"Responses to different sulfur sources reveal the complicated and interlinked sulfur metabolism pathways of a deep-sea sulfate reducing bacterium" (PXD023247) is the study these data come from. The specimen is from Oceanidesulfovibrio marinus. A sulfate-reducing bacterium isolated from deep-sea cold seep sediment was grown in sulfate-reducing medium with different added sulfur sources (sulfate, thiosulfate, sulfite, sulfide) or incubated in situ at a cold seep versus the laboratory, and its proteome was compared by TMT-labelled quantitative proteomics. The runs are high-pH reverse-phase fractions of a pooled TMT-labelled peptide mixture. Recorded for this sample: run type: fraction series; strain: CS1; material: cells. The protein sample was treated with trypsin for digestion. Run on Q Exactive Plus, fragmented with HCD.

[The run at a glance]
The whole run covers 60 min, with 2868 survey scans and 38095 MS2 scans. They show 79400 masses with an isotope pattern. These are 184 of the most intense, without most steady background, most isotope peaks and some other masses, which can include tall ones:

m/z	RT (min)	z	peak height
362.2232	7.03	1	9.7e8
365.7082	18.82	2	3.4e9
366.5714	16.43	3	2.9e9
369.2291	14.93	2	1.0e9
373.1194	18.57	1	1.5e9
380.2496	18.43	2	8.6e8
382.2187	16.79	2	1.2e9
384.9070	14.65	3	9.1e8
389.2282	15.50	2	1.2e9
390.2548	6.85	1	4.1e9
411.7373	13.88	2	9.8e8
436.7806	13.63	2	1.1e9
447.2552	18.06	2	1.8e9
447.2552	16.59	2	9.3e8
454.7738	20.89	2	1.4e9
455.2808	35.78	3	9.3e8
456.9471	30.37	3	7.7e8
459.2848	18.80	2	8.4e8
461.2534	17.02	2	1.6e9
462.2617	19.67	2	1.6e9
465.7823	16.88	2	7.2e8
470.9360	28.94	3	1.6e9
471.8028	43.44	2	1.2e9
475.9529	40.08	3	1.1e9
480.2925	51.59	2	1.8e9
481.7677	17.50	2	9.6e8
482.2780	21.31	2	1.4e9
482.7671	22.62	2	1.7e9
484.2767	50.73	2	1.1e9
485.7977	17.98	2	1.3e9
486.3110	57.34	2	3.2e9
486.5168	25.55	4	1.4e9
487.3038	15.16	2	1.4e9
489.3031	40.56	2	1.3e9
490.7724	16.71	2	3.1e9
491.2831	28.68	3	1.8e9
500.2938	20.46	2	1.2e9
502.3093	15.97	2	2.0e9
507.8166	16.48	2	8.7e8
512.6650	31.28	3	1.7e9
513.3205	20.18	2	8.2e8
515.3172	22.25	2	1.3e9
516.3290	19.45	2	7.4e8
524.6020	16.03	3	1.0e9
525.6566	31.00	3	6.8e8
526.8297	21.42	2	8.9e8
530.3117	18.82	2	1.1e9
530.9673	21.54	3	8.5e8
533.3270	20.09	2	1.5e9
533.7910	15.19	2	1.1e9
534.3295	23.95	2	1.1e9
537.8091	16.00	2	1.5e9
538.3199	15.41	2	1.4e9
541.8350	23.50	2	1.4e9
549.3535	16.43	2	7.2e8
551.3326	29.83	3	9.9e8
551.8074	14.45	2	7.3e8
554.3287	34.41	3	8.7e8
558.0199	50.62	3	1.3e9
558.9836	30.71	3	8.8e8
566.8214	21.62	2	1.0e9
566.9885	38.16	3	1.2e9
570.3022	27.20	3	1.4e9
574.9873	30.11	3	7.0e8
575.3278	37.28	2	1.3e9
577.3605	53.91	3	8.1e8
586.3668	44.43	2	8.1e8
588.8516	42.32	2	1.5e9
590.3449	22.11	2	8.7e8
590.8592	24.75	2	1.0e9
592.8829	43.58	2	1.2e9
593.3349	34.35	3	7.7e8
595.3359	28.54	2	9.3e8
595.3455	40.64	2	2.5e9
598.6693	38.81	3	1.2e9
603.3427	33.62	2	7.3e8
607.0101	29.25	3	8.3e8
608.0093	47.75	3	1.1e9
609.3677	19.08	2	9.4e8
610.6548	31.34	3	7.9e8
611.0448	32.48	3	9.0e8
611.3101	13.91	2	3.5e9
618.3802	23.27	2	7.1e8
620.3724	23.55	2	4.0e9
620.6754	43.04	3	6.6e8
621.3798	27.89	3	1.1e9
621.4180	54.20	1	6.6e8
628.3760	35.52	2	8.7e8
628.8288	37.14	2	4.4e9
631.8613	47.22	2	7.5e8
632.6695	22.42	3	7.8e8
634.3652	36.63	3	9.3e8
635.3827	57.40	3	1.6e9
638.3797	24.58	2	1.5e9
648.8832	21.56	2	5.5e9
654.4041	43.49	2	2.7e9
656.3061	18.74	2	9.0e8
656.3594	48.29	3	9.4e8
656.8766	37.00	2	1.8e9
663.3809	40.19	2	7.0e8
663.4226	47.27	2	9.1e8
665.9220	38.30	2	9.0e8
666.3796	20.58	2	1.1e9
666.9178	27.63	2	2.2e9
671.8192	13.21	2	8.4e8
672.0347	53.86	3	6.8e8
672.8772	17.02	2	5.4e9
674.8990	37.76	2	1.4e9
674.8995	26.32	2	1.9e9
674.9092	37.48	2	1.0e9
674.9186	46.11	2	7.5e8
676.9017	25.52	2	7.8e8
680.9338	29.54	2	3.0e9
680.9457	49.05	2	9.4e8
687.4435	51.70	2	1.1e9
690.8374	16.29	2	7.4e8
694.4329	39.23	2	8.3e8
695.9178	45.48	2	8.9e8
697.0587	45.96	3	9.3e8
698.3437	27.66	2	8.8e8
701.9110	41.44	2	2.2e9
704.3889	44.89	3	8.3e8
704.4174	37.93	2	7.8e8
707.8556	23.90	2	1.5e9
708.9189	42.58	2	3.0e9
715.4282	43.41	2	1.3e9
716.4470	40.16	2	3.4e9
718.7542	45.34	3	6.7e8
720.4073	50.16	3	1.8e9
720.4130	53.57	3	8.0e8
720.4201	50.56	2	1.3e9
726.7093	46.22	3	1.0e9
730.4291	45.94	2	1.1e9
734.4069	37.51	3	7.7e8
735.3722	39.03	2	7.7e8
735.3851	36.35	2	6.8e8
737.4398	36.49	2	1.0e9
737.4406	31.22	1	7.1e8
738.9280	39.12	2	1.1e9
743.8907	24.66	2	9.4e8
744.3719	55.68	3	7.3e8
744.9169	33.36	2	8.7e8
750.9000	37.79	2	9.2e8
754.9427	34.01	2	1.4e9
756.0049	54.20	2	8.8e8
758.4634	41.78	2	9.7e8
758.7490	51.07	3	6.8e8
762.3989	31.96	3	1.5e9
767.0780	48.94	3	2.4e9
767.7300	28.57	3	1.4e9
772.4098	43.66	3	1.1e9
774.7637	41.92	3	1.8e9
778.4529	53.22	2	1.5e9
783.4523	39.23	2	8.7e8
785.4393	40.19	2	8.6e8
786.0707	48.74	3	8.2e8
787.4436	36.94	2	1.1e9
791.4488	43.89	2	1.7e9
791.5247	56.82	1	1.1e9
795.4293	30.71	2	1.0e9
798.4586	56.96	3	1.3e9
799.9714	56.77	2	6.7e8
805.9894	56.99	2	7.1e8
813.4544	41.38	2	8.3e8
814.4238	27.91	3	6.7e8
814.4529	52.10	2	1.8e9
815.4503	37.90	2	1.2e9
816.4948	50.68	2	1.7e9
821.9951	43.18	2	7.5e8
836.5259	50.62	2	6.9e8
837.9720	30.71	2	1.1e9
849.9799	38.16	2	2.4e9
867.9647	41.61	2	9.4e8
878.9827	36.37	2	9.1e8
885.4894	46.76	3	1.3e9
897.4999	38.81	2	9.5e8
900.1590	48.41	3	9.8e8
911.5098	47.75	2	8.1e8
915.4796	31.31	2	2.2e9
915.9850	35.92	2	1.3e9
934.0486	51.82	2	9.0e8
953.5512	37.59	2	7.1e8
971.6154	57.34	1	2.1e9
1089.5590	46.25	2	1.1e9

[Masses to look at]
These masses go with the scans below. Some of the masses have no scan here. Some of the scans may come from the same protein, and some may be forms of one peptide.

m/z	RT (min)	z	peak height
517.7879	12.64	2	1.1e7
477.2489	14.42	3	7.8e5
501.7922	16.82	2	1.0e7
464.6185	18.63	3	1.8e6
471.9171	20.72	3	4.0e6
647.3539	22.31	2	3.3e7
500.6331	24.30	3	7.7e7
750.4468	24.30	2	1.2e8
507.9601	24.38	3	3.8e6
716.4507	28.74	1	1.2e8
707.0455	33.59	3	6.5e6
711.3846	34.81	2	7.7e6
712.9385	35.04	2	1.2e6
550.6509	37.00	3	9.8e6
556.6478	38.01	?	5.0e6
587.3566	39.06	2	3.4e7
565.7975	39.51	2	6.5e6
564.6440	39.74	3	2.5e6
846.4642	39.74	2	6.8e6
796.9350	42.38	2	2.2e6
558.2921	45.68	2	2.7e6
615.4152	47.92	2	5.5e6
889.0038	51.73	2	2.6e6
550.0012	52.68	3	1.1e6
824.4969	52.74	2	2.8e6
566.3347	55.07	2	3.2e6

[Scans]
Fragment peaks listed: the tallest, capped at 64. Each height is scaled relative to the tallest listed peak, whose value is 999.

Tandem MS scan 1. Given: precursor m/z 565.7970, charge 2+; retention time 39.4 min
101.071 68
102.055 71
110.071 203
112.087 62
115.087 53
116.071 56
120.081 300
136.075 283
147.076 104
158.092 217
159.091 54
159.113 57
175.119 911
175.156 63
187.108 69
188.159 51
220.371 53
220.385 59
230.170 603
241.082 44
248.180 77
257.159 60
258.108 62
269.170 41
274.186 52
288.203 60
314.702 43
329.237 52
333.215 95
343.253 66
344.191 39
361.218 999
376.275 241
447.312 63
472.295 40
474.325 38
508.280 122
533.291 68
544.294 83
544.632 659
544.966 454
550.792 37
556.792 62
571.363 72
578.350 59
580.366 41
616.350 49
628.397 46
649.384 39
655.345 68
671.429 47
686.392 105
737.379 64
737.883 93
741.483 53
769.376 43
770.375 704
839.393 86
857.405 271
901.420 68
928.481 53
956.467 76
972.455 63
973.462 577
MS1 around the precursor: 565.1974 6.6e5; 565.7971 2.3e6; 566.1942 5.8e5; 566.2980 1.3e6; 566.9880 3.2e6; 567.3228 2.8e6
What each peak is: 112.087 -> immonium R-NH3, 120.081 -> immonium F, 158.092 -> y1-NH3, 159.113 -> int SV-CO, 175.119 -> y1, 187.108 -> int SV, 230.170 -> whole tag, 257.159 -> y2-NH3, 274.186 -> y2, 333.215 -> a1, 344.191 -> y3-NH3, 361.218 -> y3, 508.280 -> b2, 556.792 -> p-H2O++, 655.345 -> b3, 770.375 -> b4, 839.393 -> b5-H2O, 857.405 -> b5, 928.481 -> a6, 956.467 -> b6
Peptide: (+229.16)-MFFDSVR
Confidence: 95%

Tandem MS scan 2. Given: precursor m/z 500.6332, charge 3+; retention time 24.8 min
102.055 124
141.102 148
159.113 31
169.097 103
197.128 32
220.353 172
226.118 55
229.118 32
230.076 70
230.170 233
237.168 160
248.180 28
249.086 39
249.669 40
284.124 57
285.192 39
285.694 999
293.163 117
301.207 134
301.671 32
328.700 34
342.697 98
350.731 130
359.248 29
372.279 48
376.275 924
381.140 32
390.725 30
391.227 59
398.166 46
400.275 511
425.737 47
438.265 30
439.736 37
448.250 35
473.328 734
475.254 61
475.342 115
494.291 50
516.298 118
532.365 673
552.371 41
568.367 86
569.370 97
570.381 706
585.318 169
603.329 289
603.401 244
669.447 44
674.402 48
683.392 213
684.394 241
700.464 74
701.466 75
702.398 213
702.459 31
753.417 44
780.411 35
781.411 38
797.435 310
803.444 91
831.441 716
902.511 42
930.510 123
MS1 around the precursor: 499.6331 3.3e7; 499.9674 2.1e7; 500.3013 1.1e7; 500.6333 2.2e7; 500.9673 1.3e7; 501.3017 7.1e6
What each peak is: 102.055 -> immonium E, 197.128 -> int VP, 229.118 -> int VE, 230.170 -> whole tag, 237.168 -> y2++, 285.694 -> y3++, 359.248 -> y1-NH3, 376.275 -> y1, 473.328 -> y2, 516.298 -> b3, 552.371 -> y3-H2O, 570.381 -> y3, 585.318 -> b4-H2O, 603.329 -> b4, 669.447 -> y4, 674.402 -> a5, 684.394 -> b5-H2O, 702.398 -> b5, 803.444 -> a6, 831.441 -> b6, 902.511 -> a7, 930.510 -> b7
Peptide: (+229.16)-TGQSVEVPPK(+229.16)
Confidence: 99%

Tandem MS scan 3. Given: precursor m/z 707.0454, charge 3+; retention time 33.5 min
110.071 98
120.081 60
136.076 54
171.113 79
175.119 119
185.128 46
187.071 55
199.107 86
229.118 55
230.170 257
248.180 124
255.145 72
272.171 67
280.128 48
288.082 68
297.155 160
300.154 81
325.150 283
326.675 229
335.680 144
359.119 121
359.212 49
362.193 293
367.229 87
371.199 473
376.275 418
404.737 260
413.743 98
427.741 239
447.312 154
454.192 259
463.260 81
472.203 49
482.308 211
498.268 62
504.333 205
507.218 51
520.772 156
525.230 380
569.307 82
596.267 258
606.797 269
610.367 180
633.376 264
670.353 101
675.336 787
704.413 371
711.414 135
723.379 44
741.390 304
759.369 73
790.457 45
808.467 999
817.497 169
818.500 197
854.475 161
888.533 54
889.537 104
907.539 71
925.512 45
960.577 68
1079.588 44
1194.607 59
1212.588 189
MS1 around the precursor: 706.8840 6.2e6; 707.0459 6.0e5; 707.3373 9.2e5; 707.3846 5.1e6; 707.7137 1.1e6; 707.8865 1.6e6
What each peak is: 110.071 -> immonium H, 171.113 -> int PT-CO, 175.119 -> y1, 185.128 -> int AL, 187.071 -> int AD, 199.107 -> int PT, 230.170 -> whole tag, 255.145 -> y2-NH3, 272.171 -> y2, 288.082 -> int DGD, 300.154 -> int LAD, 326.675 -> b4-H2O++, 335.680 -> b4++, 359.119 -> int ADGD, 362.193 -> b5-H2O++, 367.229 -> b1, 371.199 -> b5++, 404.737 -> y8++, 427.741 -> b6++, 463.260 -> b7++, 482.308 -> y4, 498.268 -> b2, 520.772 -> b8++, 569.307 -> b3, 606.797 -> b10++, 610.367 -> y6, 670.353 -> b4, 711.414 -> y7, 723.379 -> b5-H2O, 741.390 -> b5, 790.457 -> y8-H2O, 808.467 -> y8, 854.475 -> b6, 907.539 -> y9, 925.512 -> b7, 1079.588 -> y11, 1194.607 -> y12, 1212.588 -> b10
Peptide: (+229.16)-HMATALADGDVPTGAPLPR
Confidence: 99%

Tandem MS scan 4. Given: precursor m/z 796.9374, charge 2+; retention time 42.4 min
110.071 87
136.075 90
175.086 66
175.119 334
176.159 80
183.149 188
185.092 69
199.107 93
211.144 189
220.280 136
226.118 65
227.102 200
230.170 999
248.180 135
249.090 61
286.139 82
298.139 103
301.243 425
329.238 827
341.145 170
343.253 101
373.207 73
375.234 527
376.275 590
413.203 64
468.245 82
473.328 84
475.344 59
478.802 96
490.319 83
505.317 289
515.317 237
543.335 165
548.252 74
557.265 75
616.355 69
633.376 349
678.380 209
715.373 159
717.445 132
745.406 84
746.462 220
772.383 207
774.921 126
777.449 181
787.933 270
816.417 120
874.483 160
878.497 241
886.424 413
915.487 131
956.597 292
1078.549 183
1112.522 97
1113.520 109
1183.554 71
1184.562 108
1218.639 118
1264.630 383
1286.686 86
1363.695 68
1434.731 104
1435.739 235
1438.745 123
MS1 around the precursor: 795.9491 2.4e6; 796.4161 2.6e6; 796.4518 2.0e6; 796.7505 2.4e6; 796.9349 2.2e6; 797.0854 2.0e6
What each peak is: 136.075 -> immonium Y, 175.119 -> y1, 230.170 -> whole tag, 301.243 -> a1, 329.238 -> b1, 341.145 -> int PQD, 375.234 -> y3, 515.317 -> b2, 678.380 -> b3, 715.373 -> y6, 777.449 -> b4, 787.933 -> p-H2O++, 816.417 -> y7, 878.497 -> b5, 915.487 -> y8, 1078.549 -> y9, 1218.639 -> b8, 1264.630 -> y10
Peptide: (+229.16)-VWYVTPQDISR
Confidence: 99%

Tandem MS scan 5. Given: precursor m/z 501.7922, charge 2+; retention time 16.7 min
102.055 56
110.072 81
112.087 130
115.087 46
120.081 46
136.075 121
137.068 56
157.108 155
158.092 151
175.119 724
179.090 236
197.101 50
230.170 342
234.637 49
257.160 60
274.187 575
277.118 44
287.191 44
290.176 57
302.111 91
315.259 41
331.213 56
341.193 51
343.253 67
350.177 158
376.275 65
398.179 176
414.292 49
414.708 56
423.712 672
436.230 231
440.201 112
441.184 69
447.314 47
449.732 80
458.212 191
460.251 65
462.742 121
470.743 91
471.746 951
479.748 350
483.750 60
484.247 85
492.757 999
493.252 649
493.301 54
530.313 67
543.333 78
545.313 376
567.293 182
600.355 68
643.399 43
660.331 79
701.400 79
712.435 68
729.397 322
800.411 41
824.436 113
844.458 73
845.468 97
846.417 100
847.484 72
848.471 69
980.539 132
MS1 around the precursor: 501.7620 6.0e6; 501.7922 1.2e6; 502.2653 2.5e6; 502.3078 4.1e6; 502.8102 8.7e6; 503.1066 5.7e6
What each peak is: 102.055 -> immonium E, 112.087 -> immonium R-NH3, 157.108 -> y1-H2O, 158.092 -> y1-NH3, 175.119 -> y1, 230.170 -> whole tag, 257.160 -> y2-NH3, 274.187 -> y2, 315.259 -> a1, 343.253 -> b1, 414.292 -> b2, 460.251 -> y4, 543.333 -> b3, 600.355 -> b4, 660.331 -> y6, 701.400 -> a5, 729.397 -> b5
Peptide: (+229.16)-LAEGEVR
Confidence: 99%

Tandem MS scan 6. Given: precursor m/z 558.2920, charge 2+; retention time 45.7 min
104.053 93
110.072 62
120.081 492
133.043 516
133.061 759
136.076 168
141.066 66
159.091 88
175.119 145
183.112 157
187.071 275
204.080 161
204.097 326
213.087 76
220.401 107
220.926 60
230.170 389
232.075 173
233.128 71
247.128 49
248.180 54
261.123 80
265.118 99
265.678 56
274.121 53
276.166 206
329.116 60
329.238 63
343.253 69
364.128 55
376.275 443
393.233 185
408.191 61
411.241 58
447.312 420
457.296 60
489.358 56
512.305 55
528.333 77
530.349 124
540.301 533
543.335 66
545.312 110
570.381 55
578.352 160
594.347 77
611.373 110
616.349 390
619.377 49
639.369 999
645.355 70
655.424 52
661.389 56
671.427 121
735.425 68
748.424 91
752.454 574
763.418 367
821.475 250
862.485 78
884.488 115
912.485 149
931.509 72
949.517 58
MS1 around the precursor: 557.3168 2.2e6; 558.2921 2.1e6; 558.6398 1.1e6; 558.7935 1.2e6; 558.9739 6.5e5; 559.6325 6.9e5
What each peak is: 120.081 -> immonium F, 133.043 -> immonium C(cam), 133.061 -> y1, 136.076 -> immonium Y, 187.071 -> y2-NH3, 204.080 -> int C(+57.02)A-CO, 204.097 -> y2, 230.170 -> whole tag, 232.075 -> int C(+57.02)A, 274.121 -> int LC(+57.02), 364.128 -> y3, 393.233 -> b1, 512.305 -> a2, 540.301 -> b2, 611.373 -> a3, 639.369 -> b3, 752.454 -> b4, 884.488 -> a5, 912.485 -> b5
Peptide: (+229.16)-YFVLC(+57.02)AN
Confidence: 98%

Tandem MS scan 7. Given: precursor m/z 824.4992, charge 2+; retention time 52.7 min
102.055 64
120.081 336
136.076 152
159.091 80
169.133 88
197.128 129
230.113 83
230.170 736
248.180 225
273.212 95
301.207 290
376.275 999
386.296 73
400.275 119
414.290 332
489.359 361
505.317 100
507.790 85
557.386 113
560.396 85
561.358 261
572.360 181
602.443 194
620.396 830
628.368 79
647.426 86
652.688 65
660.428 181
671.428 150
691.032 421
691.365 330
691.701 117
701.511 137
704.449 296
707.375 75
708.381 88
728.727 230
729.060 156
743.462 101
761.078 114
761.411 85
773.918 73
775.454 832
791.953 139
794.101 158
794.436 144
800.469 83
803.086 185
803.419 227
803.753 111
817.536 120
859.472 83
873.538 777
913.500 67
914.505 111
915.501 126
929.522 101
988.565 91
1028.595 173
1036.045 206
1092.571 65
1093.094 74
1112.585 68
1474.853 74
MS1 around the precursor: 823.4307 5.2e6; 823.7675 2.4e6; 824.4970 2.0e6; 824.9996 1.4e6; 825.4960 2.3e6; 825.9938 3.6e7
What each peak is: 120.081 -> immonium F, 169.133 -> int VP-CO, 197.128 -> int VP, 230.170 -> whole tag, 273.212 -> a1, 301.207 -> b1, 376.275 -> y1, 386.296 -> a2, 414.290 -> b2, 561.358 -> b3, 620.396 -> y3, 660.428 -> b4, 775.454 -> b5, 873.538 -> y6, 929.522 -> b7, 988.565 -> y7, 1028.595 -> b8
Peptide: (+229.16)-AIFVDPGVPFK(+229.16)
Confidence: 99%

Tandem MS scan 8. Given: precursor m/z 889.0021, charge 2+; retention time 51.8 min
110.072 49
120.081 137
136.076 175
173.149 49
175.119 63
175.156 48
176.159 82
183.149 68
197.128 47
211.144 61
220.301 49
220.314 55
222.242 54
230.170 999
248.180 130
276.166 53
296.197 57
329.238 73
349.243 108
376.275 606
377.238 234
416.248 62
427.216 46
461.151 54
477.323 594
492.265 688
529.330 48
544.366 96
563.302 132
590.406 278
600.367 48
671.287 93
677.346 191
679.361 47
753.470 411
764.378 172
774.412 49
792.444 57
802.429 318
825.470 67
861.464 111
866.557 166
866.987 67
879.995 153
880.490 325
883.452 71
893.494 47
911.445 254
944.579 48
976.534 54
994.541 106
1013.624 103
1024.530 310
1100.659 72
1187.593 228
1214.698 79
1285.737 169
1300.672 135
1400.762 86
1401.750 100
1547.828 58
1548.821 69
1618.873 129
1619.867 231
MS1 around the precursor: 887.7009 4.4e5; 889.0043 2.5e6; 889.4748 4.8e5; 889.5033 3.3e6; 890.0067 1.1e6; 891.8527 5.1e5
What each peak is: 120.081 -> immonium F, 136.076 -> immonium Y, 230.170 -> whole tag, 349.243 -> a1, 376.275 -> y1, 377.238 -> b1, 477.323 -> y2, 492.265 -> b2, 563.302 -> b3, 590.406 -> y3, 677.346 -> b4, 753.470 -> y4, 764.378 -> b5, 866.557 -> y5, 879.995 -> p-H2O++, 880.490 -> p-NH3++, 883.452 -> a6, 911.445 -> b6, 1013.624 -> y6, 1024.530 -> b7, 1100.659 -> y7, 1187.593 -> b8, 1214.698 -> y8, 1285.737 -> y9, 1300.672 -> b9, 1400.762 -> y10
Peptide: (+229.16)-FDANSFIYITK(+229.16)
Confidence: 99%

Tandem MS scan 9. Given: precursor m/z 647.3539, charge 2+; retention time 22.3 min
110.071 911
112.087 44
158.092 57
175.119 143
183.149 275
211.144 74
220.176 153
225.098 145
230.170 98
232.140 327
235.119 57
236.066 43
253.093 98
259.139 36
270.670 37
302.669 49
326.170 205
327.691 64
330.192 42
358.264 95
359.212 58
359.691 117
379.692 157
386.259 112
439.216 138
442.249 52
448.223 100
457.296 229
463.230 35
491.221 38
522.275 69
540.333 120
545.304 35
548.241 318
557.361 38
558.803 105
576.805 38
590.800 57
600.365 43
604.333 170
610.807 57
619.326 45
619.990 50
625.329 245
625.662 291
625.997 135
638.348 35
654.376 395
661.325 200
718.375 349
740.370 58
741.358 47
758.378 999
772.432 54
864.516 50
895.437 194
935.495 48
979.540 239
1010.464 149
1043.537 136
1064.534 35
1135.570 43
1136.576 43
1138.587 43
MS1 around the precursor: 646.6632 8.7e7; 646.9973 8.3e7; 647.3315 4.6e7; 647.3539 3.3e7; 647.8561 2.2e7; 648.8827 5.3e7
What each peak is: 112.087 -> immonium R-NH3, 158.092 -> y1-NH3, 175.119 -> y1, 230.170 -> whole tag, 259.139 -> y2-NH3, 359.212 -> b1, 522.275 -> b2, 619.326 -> b3, 638.348 -> p-H2O++, 772.432 -> y7, 935.495 -> y8
Peptide: (+229.16)-EYPNVSVTR
Confidence: 90%

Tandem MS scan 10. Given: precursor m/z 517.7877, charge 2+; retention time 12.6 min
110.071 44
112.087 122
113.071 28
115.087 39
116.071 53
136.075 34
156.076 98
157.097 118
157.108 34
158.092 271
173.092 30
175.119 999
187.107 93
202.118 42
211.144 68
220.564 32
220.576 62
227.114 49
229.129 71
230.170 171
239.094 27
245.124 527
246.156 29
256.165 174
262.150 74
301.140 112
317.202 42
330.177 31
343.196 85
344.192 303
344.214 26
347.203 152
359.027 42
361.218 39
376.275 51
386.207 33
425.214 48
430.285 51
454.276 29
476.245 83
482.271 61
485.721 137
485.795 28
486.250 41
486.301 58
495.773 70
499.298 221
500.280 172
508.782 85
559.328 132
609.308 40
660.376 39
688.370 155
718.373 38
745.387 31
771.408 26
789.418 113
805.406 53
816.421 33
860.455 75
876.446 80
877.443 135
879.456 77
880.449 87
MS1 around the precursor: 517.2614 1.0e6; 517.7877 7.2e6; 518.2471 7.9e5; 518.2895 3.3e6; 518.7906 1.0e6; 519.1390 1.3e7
What each peak is: 112.087 -> immonium R-NH3, 157.108 -> y1-H2O, 158.092 -> y1-NH3, 175.119 -> y1, 229.129 -> y2-NH3, 230.170 -> whole tag, 246.156 -> y2, 317.202 -> b1, 330.177 -> y3-NH3, 347.203 -> y3, 430.285 -> b2, 476.245 -> y4, 508.782 -> p-H2O++, 559.328 -> b3, 660.376 -> a4, 688.370 -> b4, 718.373 -> y6, 771.408 -> b5-H2O, 789.418 -> b5, 860.455 -> b6
Peptide: (+229.16)-SLEETAR
Confidence: 99%

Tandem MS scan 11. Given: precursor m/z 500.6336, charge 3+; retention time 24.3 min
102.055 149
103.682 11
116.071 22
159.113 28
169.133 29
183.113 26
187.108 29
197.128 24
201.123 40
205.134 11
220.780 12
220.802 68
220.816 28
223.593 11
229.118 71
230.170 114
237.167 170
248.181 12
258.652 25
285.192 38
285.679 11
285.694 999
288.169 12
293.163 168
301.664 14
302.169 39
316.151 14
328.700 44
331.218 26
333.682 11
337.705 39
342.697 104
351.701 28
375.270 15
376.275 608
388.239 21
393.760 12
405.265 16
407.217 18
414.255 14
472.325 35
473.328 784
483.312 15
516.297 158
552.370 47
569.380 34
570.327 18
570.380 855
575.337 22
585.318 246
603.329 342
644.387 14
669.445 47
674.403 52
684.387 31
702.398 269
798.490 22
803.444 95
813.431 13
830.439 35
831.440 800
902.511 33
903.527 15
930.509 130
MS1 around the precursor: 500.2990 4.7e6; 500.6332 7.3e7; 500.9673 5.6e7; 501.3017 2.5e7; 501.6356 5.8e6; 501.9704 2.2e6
Same precursor as scan 2. Shared peaks include scan 2's b6, b7, y1, y2, y2++, y3, y3++ and y4.
What each peak is: 102.055 -> immonium E, 159.113 -> int SV-CO, 169.133 -> int VP-CO, 187.108 -> int SV, 197.128 -> int VP, 201.123 -> int VE-CO, 229.118 -> int VE, 230.170 -> whole tag, 237.167 -> y2++, 285.694 -> y3++, 316.151 -> int SVE, 331.218 -> b1, 376.275 -> y1, 388.239 -> b2, 473.328 -> y2, 516.297 -> b3, 552.370 -> y3-H2O, 570.380 -> y3, 575.337 -> a4, 585.318 -> b4-H2O, 603.329 -> b4, 669.445 -> y4, 674.403 -> a5, 684.387 -> b5-H2O, 702.398 -> b5, 798.490 -> y5, 803.444 -> a6, 813.431 -> b6-H2O, 831.440 -> b6, 902.511 -> a7, 930.509 -> b7
Peptide: (+229.16)-TGQSVEVPPK(+229.16)
Confidence: 99%

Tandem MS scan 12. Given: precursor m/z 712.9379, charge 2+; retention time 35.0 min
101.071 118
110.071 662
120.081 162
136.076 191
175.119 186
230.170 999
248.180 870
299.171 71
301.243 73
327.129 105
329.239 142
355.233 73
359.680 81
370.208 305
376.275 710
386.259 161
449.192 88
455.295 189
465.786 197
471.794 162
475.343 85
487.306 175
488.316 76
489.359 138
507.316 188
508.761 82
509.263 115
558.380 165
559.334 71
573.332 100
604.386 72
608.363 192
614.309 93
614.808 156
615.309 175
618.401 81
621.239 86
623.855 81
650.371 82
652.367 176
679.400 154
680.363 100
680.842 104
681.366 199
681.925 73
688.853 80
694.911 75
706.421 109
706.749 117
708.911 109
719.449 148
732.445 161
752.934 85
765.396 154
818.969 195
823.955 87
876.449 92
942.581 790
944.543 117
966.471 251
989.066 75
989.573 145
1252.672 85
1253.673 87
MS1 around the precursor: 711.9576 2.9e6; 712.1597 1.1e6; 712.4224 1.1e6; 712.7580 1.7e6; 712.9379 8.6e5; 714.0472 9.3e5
What each peak is: 101.071 -> immonium Q, 230.170 -> whole tag, 370.208 -> b4, 376.275 -> y1, 471.794 -> y7++, 475.343 -> y2, 604.386 -> y3, 732.445 -> y5, 942.581 -> y7
Peptide: LAQGIPLGAEVK(+229.16)
Confidence: 99%

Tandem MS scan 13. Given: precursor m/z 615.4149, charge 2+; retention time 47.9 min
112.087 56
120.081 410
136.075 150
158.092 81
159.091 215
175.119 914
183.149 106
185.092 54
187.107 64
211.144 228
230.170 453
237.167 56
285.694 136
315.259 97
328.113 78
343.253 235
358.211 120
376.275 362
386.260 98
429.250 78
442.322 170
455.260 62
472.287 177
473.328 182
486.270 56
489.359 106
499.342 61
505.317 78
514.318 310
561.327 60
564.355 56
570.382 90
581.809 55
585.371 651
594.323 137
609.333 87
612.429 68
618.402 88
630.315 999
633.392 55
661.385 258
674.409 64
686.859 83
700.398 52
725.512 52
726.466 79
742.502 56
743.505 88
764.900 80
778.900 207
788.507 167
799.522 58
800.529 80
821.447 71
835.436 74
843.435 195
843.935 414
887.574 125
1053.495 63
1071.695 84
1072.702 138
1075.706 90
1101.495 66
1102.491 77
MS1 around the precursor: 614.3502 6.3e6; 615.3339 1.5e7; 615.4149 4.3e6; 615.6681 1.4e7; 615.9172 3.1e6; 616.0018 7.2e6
What each peak is: 230.170 -> whole tag, 315.259 -> a1, 343.253 -> b1, 376.275 -> y1, 442.322 -> b2, 499.342 -> b3, 505.317 -> y2, 612.429 -> b4, 618.402 -> y3, 725.512 -> b5, 788.507 -> y5, 887.574 -> y6
Peptide: (+229.16)-LVGLLEK(+229.16)
Confidence: 90%

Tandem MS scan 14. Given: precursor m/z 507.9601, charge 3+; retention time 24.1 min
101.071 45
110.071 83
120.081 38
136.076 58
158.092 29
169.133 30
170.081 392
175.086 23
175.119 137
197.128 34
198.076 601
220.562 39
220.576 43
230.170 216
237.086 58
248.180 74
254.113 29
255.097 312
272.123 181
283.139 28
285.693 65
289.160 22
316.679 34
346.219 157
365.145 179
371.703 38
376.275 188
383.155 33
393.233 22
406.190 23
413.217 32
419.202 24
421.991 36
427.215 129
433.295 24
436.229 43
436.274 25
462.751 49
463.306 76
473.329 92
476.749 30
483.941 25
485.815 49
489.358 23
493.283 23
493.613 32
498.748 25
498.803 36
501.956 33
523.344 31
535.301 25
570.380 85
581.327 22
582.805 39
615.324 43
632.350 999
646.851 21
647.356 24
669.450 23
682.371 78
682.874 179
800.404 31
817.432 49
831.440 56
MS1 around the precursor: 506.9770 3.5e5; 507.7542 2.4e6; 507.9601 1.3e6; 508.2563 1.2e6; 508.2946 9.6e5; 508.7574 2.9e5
What each peak is: 101.071 -> immonium Q, 230.170 -> whole tag, 285.693 -> y3++, 376.275 -> y1, 473.329 -> y2, 501.956 -> p-H2O+++, 570.380 -> y3, 669.450 -> y4
Peptide: (+229.16)-TGQSVEVPPK(+229.16) with a sodium ion in place of a proton (+21.982 Da) (unlocalised)
Confidence: 30%

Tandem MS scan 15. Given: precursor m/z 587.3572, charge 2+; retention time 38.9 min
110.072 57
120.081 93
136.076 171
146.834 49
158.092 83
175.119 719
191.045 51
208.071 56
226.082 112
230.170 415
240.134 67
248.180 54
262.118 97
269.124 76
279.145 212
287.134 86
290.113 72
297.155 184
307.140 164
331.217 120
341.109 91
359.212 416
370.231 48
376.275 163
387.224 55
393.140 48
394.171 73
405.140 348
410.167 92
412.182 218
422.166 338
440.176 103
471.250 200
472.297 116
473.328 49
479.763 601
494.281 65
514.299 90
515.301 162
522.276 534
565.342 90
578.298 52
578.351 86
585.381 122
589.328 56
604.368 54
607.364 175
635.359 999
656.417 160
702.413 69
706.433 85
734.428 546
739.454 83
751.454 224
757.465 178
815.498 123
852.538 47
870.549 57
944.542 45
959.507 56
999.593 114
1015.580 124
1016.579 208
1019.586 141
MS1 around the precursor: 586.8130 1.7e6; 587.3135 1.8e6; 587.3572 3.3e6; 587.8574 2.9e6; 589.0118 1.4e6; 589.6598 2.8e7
What each peak is: 158.092 -> y1-NH3, 175.119 -> y1, 230.170 -> whole tag, 287.134 -> y2-NH3, 331.217 -> a1, 359.212 -> b1, 472.297 -> b2, 578.351 -> p-H2O++, 585.381 -> b3, 589.328 -> y5, 656.417 -> b4, 702.413 -> y6, 739.454 -> b5-H2O, 757.465 -> b5, 815.498 -> y7, 852.538 -> b6-H2O, 870.549 -> b6, 999.593 -> b7
Peptide: (+229.16)-ELLATLER
Confidence: 99%

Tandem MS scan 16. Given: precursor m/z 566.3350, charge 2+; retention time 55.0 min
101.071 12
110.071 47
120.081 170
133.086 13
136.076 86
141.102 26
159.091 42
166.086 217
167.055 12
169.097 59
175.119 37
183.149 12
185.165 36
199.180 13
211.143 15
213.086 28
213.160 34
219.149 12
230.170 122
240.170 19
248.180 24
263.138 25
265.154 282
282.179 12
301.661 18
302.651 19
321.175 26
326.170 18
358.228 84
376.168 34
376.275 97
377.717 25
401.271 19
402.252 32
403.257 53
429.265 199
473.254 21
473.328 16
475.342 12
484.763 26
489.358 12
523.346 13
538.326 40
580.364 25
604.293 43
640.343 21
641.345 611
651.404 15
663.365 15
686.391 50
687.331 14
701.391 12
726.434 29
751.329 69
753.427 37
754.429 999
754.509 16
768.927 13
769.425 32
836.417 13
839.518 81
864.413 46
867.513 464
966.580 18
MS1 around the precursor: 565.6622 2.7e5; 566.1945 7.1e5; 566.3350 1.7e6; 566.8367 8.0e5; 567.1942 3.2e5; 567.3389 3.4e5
What each peak is: 101.071 -> immonium Q, 120.081 -> immonium F, 141.102 -> int AP-CO, 166.086 -> y1, 169.097 -> int AP, 185.165 -> int IV-CO, 213.086 -> int PD, 213.160 -> int IV, 230.170 -> whole tag, 265.154 -> y2, 326.170 -> int PDL, 358.228 -> b1, 401.271 -> a2, 429.265 -> b2, 538.326 -> int PDLIV, 641.345 -> b4, 726.434 -> a5, 754.429 -> b5, 839.518 -> a6, 867.513 -> b6, 966.580 -> b7
Peptide: (+229.16)-QAPDLIVF
Confidence: 99%

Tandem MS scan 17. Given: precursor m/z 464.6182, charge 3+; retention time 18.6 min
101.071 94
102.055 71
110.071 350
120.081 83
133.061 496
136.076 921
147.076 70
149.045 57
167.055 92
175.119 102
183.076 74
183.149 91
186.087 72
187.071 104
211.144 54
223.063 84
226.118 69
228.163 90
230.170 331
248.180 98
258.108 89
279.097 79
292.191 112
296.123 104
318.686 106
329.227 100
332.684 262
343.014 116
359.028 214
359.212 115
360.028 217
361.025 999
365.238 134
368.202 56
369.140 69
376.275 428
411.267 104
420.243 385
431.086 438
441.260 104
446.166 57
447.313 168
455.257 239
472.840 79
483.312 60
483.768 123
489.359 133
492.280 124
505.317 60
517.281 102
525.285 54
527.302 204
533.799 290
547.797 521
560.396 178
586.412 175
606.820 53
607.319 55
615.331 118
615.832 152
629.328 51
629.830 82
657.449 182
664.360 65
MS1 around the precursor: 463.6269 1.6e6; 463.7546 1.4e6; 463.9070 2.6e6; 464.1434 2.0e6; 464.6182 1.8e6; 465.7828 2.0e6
What each peak is: 102.055 -> immonium E, 110.071 -> immonium H, 230.170 -> whole tag, 329.227 -> y4++, 332.684 -> b4++, 359.212 -> b1, 368.202 -> b5++, 376.275 -> y1, 447.313 -> y2, 527.302 -> b3, 560.396 -> y3, 657.449 -> y4, 664.360 -> b4
Peptide: (+229.16)-EPAHAPLAK(+229.16)
Confidence: 99%

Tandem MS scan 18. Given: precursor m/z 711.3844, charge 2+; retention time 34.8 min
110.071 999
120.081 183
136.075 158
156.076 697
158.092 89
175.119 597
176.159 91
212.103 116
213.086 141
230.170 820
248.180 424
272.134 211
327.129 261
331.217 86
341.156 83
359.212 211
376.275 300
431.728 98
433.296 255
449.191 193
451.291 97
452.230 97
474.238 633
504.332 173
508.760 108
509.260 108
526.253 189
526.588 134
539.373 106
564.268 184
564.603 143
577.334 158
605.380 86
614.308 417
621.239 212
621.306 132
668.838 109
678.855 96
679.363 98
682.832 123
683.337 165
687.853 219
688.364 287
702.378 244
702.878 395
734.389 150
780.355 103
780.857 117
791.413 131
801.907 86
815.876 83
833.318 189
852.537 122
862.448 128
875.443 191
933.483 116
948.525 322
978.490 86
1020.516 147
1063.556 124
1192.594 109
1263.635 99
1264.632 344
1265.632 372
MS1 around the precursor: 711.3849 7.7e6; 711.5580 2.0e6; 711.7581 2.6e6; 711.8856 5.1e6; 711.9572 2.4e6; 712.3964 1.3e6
What each peak is: 120.081 -> immonium F, 158.092 -> y1-NH3, 175.119 -> y1, 230.170 -> whole tag, 272.134 -> y2-NH3, 331.217 -> a1, 359.212 -> b1, 474.238 -> b2, 621.306 -> b3, 702.378 -> p-H2O++, 702.878 -> p-H2O++ isotope, 734.389 -> b4, 791.413 -> b5, 862.448 -> b6, 933.483 -> b7, 948.525 -> y9, 1020.516 -> b8, 1063.556 -> y10
Peptide: (+229.16)-EDFLGAASINR
Confidence: 99%

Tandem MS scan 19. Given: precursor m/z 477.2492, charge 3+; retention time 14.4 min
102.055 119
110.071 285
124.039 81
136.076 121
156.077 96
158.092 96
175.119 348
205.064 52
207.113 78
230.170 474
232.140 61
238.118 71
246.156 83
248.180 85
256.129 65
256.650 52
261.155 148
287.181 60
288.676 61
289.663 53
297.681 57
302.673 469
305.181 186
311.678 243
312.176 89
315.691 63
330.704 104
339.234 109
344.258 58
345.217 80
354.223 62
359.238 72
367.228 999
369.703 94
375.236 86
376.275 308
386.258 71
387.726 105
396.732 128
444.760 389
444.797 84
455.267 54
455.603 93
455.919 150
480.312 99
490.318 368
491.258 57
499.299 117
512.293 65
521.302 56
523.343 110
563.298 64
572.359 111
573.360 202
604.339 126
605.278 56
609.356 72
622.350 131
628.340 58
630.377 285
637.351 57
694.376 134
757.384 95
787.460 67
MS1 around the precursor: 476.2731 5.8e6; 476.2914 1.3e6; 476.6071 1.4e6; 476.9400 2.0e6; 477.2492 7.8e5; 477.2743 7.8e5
What each peak is: 102.055 -> immonium E, 110.071 -> immonium H, 158.092 -> y1-NH3, 175.119 -> y1, 230.170 -> whole tag, 246.156 -> y2, 305.181 -> b3++, 339.234 -> a1, 359.238 -> y3, 367.228 -> b1, 369.703 -> b4++, 455.919 -> p-CH4SO+++, 480.312 -> b2, 499.299 -> y5-CH4SO, 563.298 -> y5, 609.356 -> b3, 628.340 -> y6-CH4SO, 757.384 -> y7-CH4SO
Peptide: (+229.16)-HLEEEGM(+15.99)LAR
Confidence: 99%

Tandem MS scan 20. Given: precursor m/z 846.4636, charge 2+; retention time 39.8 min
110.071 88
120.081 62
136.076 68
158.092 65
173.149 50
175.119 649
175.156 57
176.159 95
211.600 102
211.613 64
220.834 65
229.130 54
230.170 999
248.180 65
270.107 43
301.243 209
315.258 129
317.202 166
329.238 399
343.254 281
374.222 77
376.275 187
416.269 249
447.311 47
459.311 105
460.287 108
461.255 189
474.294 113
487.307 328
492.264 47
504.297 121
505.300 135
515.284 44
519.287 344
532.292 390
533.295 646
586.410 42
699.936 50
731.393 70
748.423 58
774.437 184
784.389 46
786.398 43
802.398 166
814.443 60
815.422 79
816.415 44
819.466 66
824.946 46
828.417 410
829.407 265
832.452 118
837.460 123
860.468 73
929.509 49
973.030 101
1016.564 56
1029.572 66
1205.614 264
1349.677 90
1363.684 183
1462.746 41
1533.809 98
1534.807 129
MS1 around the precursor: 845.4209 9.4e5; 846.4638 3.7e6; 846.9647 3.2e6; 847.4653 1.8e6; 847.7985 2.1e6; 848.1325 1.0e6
What each peak is: 120.081 -> immonium F, 158.092 -> y1-NH3, 175.119 -> y1, 229.130 -> y2-NH3, 230.170 -> whole tag, 301.243 -> a1, 329.238 -> b1, 416.269 -> b2, 459.311 -> a3, 460.287 -> y4, 487.307 -> b3, 814.443 -> y8-H2O, 815.422 -> y8-NH3, 832.452 -> y8, 837.460 -> p-H2O++, 860.468 -> b6, 1016.564 -> b8, 1205.614 -> y11, 1363.684 -> y13
Peptide: (+229.16)-VSAPFEGVSETIAR
Confidence: 99%

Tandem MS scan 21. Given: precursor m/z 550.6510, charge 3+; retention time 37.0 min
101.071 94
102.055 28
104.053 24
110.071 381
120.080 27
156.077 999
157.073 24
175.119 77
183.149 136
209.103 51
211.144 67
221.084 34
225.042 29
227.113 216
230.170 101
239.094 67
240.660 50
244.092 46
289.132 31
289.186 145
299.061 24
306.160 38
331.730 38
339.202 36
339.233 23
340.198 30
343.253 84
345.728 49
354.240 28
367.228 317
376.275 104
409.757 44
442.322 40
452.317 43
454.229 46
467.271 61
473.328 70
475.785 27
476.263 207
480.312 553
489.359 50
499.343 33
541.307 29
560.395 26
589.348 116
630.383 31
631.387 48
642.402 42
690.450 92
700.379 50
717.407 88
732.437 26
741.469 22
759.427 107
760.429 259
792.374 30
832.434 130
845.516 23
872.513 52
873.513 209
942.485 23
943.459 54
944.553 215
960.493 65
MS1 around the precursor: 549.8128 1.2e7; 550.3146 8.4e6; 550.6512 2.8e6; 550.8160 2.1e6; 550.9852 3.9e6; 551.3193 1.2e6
What each peak is: 101.071 -> immonium Q, 104.053 -> immonium M, 110.071 -> immonium H, 175.119 -> y1, 183.149 -> int IP-CO, 211.144 -> int IP, 230.170 -> whole tag, 240.660 -> b2++, 244.092 -> int QD, 289.132 -> y2-NH3, 289.186 -> b3++, 306.160 -> y2, 339.202 -> int PLQ, 339.233 -> a1, 345.728 -> b4++, 367.228 -> b1, 409.757 -> b5++, 452.317 -> a2, 454.229 -> int PLQD, 467.271 -> b6++, 476.263 -> y4, 480.312 -> b2, 589.348 -> y5, 690.450 -> b4, 700.379 -> y6-NH3, 717.407 -> y6, 832.434 -> y7, 942.485 -> y8-H2O, 943.459 -> y8-NH3, 960.493 -> y8
Peptide: (+229.16)-HIPLQDQLGIMR
Confidence: 99%

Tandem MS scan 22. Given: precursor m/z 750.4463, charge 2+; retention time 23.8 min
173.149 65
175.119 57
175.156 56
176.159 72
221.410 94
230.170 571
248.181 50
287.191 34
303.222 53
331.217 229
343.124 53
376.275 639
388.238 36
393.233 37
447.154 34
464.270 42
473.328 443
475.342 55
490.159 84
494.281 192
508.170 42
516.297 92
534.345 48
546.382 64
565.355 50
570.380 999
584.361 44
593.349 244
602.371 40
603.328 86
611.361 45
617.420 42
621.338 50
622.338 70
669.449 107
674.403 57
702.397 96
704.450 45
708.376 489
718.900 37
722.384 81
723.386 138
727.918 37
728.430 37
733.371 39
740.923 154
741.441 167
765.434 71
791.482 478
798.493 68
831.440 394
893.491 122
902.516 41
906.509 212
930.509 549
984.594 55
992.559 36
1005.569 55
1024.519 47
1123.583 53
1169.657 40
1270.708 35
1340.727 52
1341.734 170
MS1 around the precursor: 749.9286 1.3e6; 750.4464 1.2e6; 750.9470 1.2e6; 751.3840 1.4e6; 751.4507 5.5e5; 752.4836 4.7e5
Same neutral mass as scan 2, in a different charge state. The peaks in common include that scan's b4, b5, b6, b7, y1, y2, y3 and y4.
What each peak is: 230.170 -> whole tag, 303.222 -> a1, 331.217 -> b1, 376.275 -> y1, 388.238 -> b2, 473.328 -> y2, 516.297 -> b3, 570.380 -> y3, 603.328 -> b4, 669.449 -> y4, 674.403 -> a5, 702.397 -> b5, 741.441 -> p-H2O++, 798.493 -> y5, 831.440 -> b6, 902.516 -> a7, 930.509 -> b7, 984.594 -> y7
Peptide: (+229.16)-TGQSVEVPPK(+229.16)
Confidence: 99%

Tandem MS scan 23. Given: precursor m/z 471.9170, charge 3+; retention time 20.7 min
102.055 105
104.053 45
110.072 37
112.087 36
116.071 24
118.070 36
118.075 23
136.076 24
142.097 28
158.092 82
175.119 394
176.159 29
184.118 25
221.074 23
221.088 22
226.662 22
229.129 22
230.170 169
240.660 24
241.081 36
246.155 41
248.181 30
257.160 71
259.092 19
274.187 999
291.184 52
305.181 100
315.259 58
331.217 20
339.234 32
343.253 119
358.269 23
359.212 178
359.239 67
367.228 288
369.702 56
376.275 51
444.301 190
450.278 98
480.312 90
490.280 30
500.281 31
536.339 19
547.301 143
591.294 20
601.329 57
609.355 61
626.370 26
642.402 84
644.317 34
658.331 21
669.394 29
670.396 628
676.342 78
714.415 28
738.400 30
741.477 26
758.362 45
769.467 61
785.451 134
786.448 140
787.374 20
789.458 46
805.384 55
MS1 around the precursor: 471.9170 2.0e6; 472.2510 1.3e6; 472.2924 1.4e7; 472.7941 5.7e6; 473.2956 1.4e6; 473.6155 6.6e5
Against scan 19, the neutral mass is about 16.00 Da lighter. The peaks in common include that scan's b1, b2, b3, b3++, b4++, y1, y2 and y3. Shifted by that mass: that scan's y5 to 547.301.
What each peak is: 102.055 -> immonium E, 104.053 -> immonium M, 110.072 -> immonium H, 112.087 -> immonium R-NH3, 158.092 -> y1-NH3, 175.119 -> y1, 184.118 -> b1++, 229.129 -> y2-NH3, 230.170 -> whole tag, 240.660 -> b2++, 246.155 -> y2, 305.181 -> b3++, 339.234 -> a1, 359.239 -> y3, 367.228 -> b1, 369.702 -> b4++, 480.312 -> b2, 490.280 -> y4, 547.301 -> y5, 609.355 -> b3, 658.331 -> y6-H2O, 676.342 -> y6, 738.400 -> b4, 787.374 -> y7-H2O, 805.384 -> y7
Peptide: (+229.16)-HLEEEGMLAR
Confidence: 99%

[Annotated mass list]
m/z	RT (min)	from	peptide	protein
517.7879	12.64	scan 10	(+229.16)-SLEETAR	FtsX-like permease family protein (A0ABX6NA86)
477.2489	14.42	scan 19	(+229.16)-HLEEEGM(+15.99)LAR	Radical SAM protein (A0ABX6NI38)
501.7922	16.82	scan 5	(+229.16)-LAEGEVR	recR
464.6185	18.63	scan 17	(+229.16)-EPAHAPLAK(+229.16)	DUF4129 domain-containing protein (A0ABX6NB27)
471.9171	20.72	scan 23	(+229.16)-HLEEEGMLAR	Radical SAM protein (A0ABX6NI38)
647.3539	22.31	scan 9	(+229.16)-EYPNVSVTR	recR
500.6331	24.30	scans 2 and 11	(+229.16)-TGQSVEVPPK(+229.16)	Integration host factor subunit beta (A0A6P1ZHT3)
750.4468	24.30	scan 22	(+229.16)-TGQSVEVPPK(+229.16)	Integration host factor subunit beta (A0A6P1ZHT3)
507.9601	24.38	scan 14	(+229.16)-TGQSVEVPPK(+229.16) plus a sodium ion in place of a proton (+21.982 Da), site not determined (only a guess)	Integration host factor subunit beta (A0A6P1ZHT3), if the peptide is right
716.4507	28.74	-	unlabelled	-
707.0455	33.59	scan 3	(+229.16)-HMATALADGDVPTGAPLPR	FtsX-like permease family protein (A0ABX6NA86)
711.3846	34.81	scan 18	(+229.16)-EDFLGAASINR	succinate dehydrogenase (A0A6P1ZE78)
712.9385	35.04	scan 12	LAQGIPLGAEVK(+229.16)	recR
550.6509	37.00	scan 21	(+229.16)-HIPLQDQLGIMR	succinate dehydrogenase (A0A6P1ZE78)
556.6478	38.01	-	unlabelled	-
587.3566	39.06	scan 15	(+229.16)-ELLATLER	histidine kinase (A0A6P1ZHX9)
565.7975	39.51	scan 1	(+229.16)-MFFDSVR	Integration host factor subunit beta (A0A6P1ZHT3)
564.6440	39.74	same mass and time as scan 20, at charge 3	(+229.16)-VSAPFEGVSETIAR	Radical SAM protein (A0ABX6NI38)
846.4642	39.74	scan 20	(+229.16)-VSAPFEGVSETIAR	Radical SAM protein (A0ABX6NI38)
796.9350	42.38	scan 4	(+229.16)-VWYVTPQDISR	FtsX-like permease family protein (A0ABX6NA86)
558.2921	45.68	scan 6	(+229.16)-YFVLC(+57.02)AN	metXA
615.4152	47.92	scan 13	(+229.16)-LVGLLEK(+229.16)	DUF4129 domain-containing protein (A0ABX6NB27)
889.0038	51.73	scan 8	(+229.16)-FDANSFIYITK(+229.16)	metXA
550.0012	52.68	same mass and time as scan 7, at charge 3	(+229.16)-AIFVDPGVPFK(+229.16)	FtsX-like permease family protein (A0ABX6NA86)
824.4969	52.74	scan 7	(+229.16)-AIFVDPGVPFK(+229.16)	FtsX-like permease family protein (A0ABX6NA86)
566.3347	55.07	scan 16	(+229.16)-QAPDLIVF	histidine kinase (A0A6P1ZHX9)

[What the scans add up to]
- Scans 1, 2, 11 and 22: 2 peptides of Integration host factor subunit beta (DQK91_09890, A0A6P1ZHT3). These scans cover residues 27-33 and 65-74 of its 92 residues. Scan 14 may belong here too.
- Scans 3, 4, 7 and 10: 4 peptides of FtsX-like permease family protein (E8L03_00580, A0ABX6NA86). These scans cover residues 608-626, 782-792, 1108-1118 and 1602-1608 of its 1636 residues.
- Scans 5, 9 and 12: 3 peptides of Recombination protein RecR (recR, A0A6P1ZI32). These scans cover residues 134-140 and 166-186 of its 203 residues.
- Scans 6 and 8: 2 peptides of Homoserine O-acetyltransferase (metXA, A0ABX6NGB7). These scans cover residues 102-108 and 289-299 of its 405 residues.
- Scans 13 and 17: 2 peptides of DUF4129 domain-containing protein (E8L03_00240, A0ABX6NB27). These scans cover residues 173-188 of its 234 residues.
- Scans 15 and 16: 2 peptides of histidine kinase (DQK91_14225, A0A6P1ZHX9). These scans cover residues 95-102 and 216-223 of its 495 residues.
- Scans 18 and 21: 2 peptides of succinate dehydrogenase (DQK91_21635, A0A6P1ZE78). These scans cover residues 168-178 and 221-232 of its 262 residues.
- Scans 19, 20 and 23: 2 peptides of Radical SAM protein (E8L03_10620, A0ABX6NI38). These scans cover residues 150-163 and 217-226 of its 360 residues.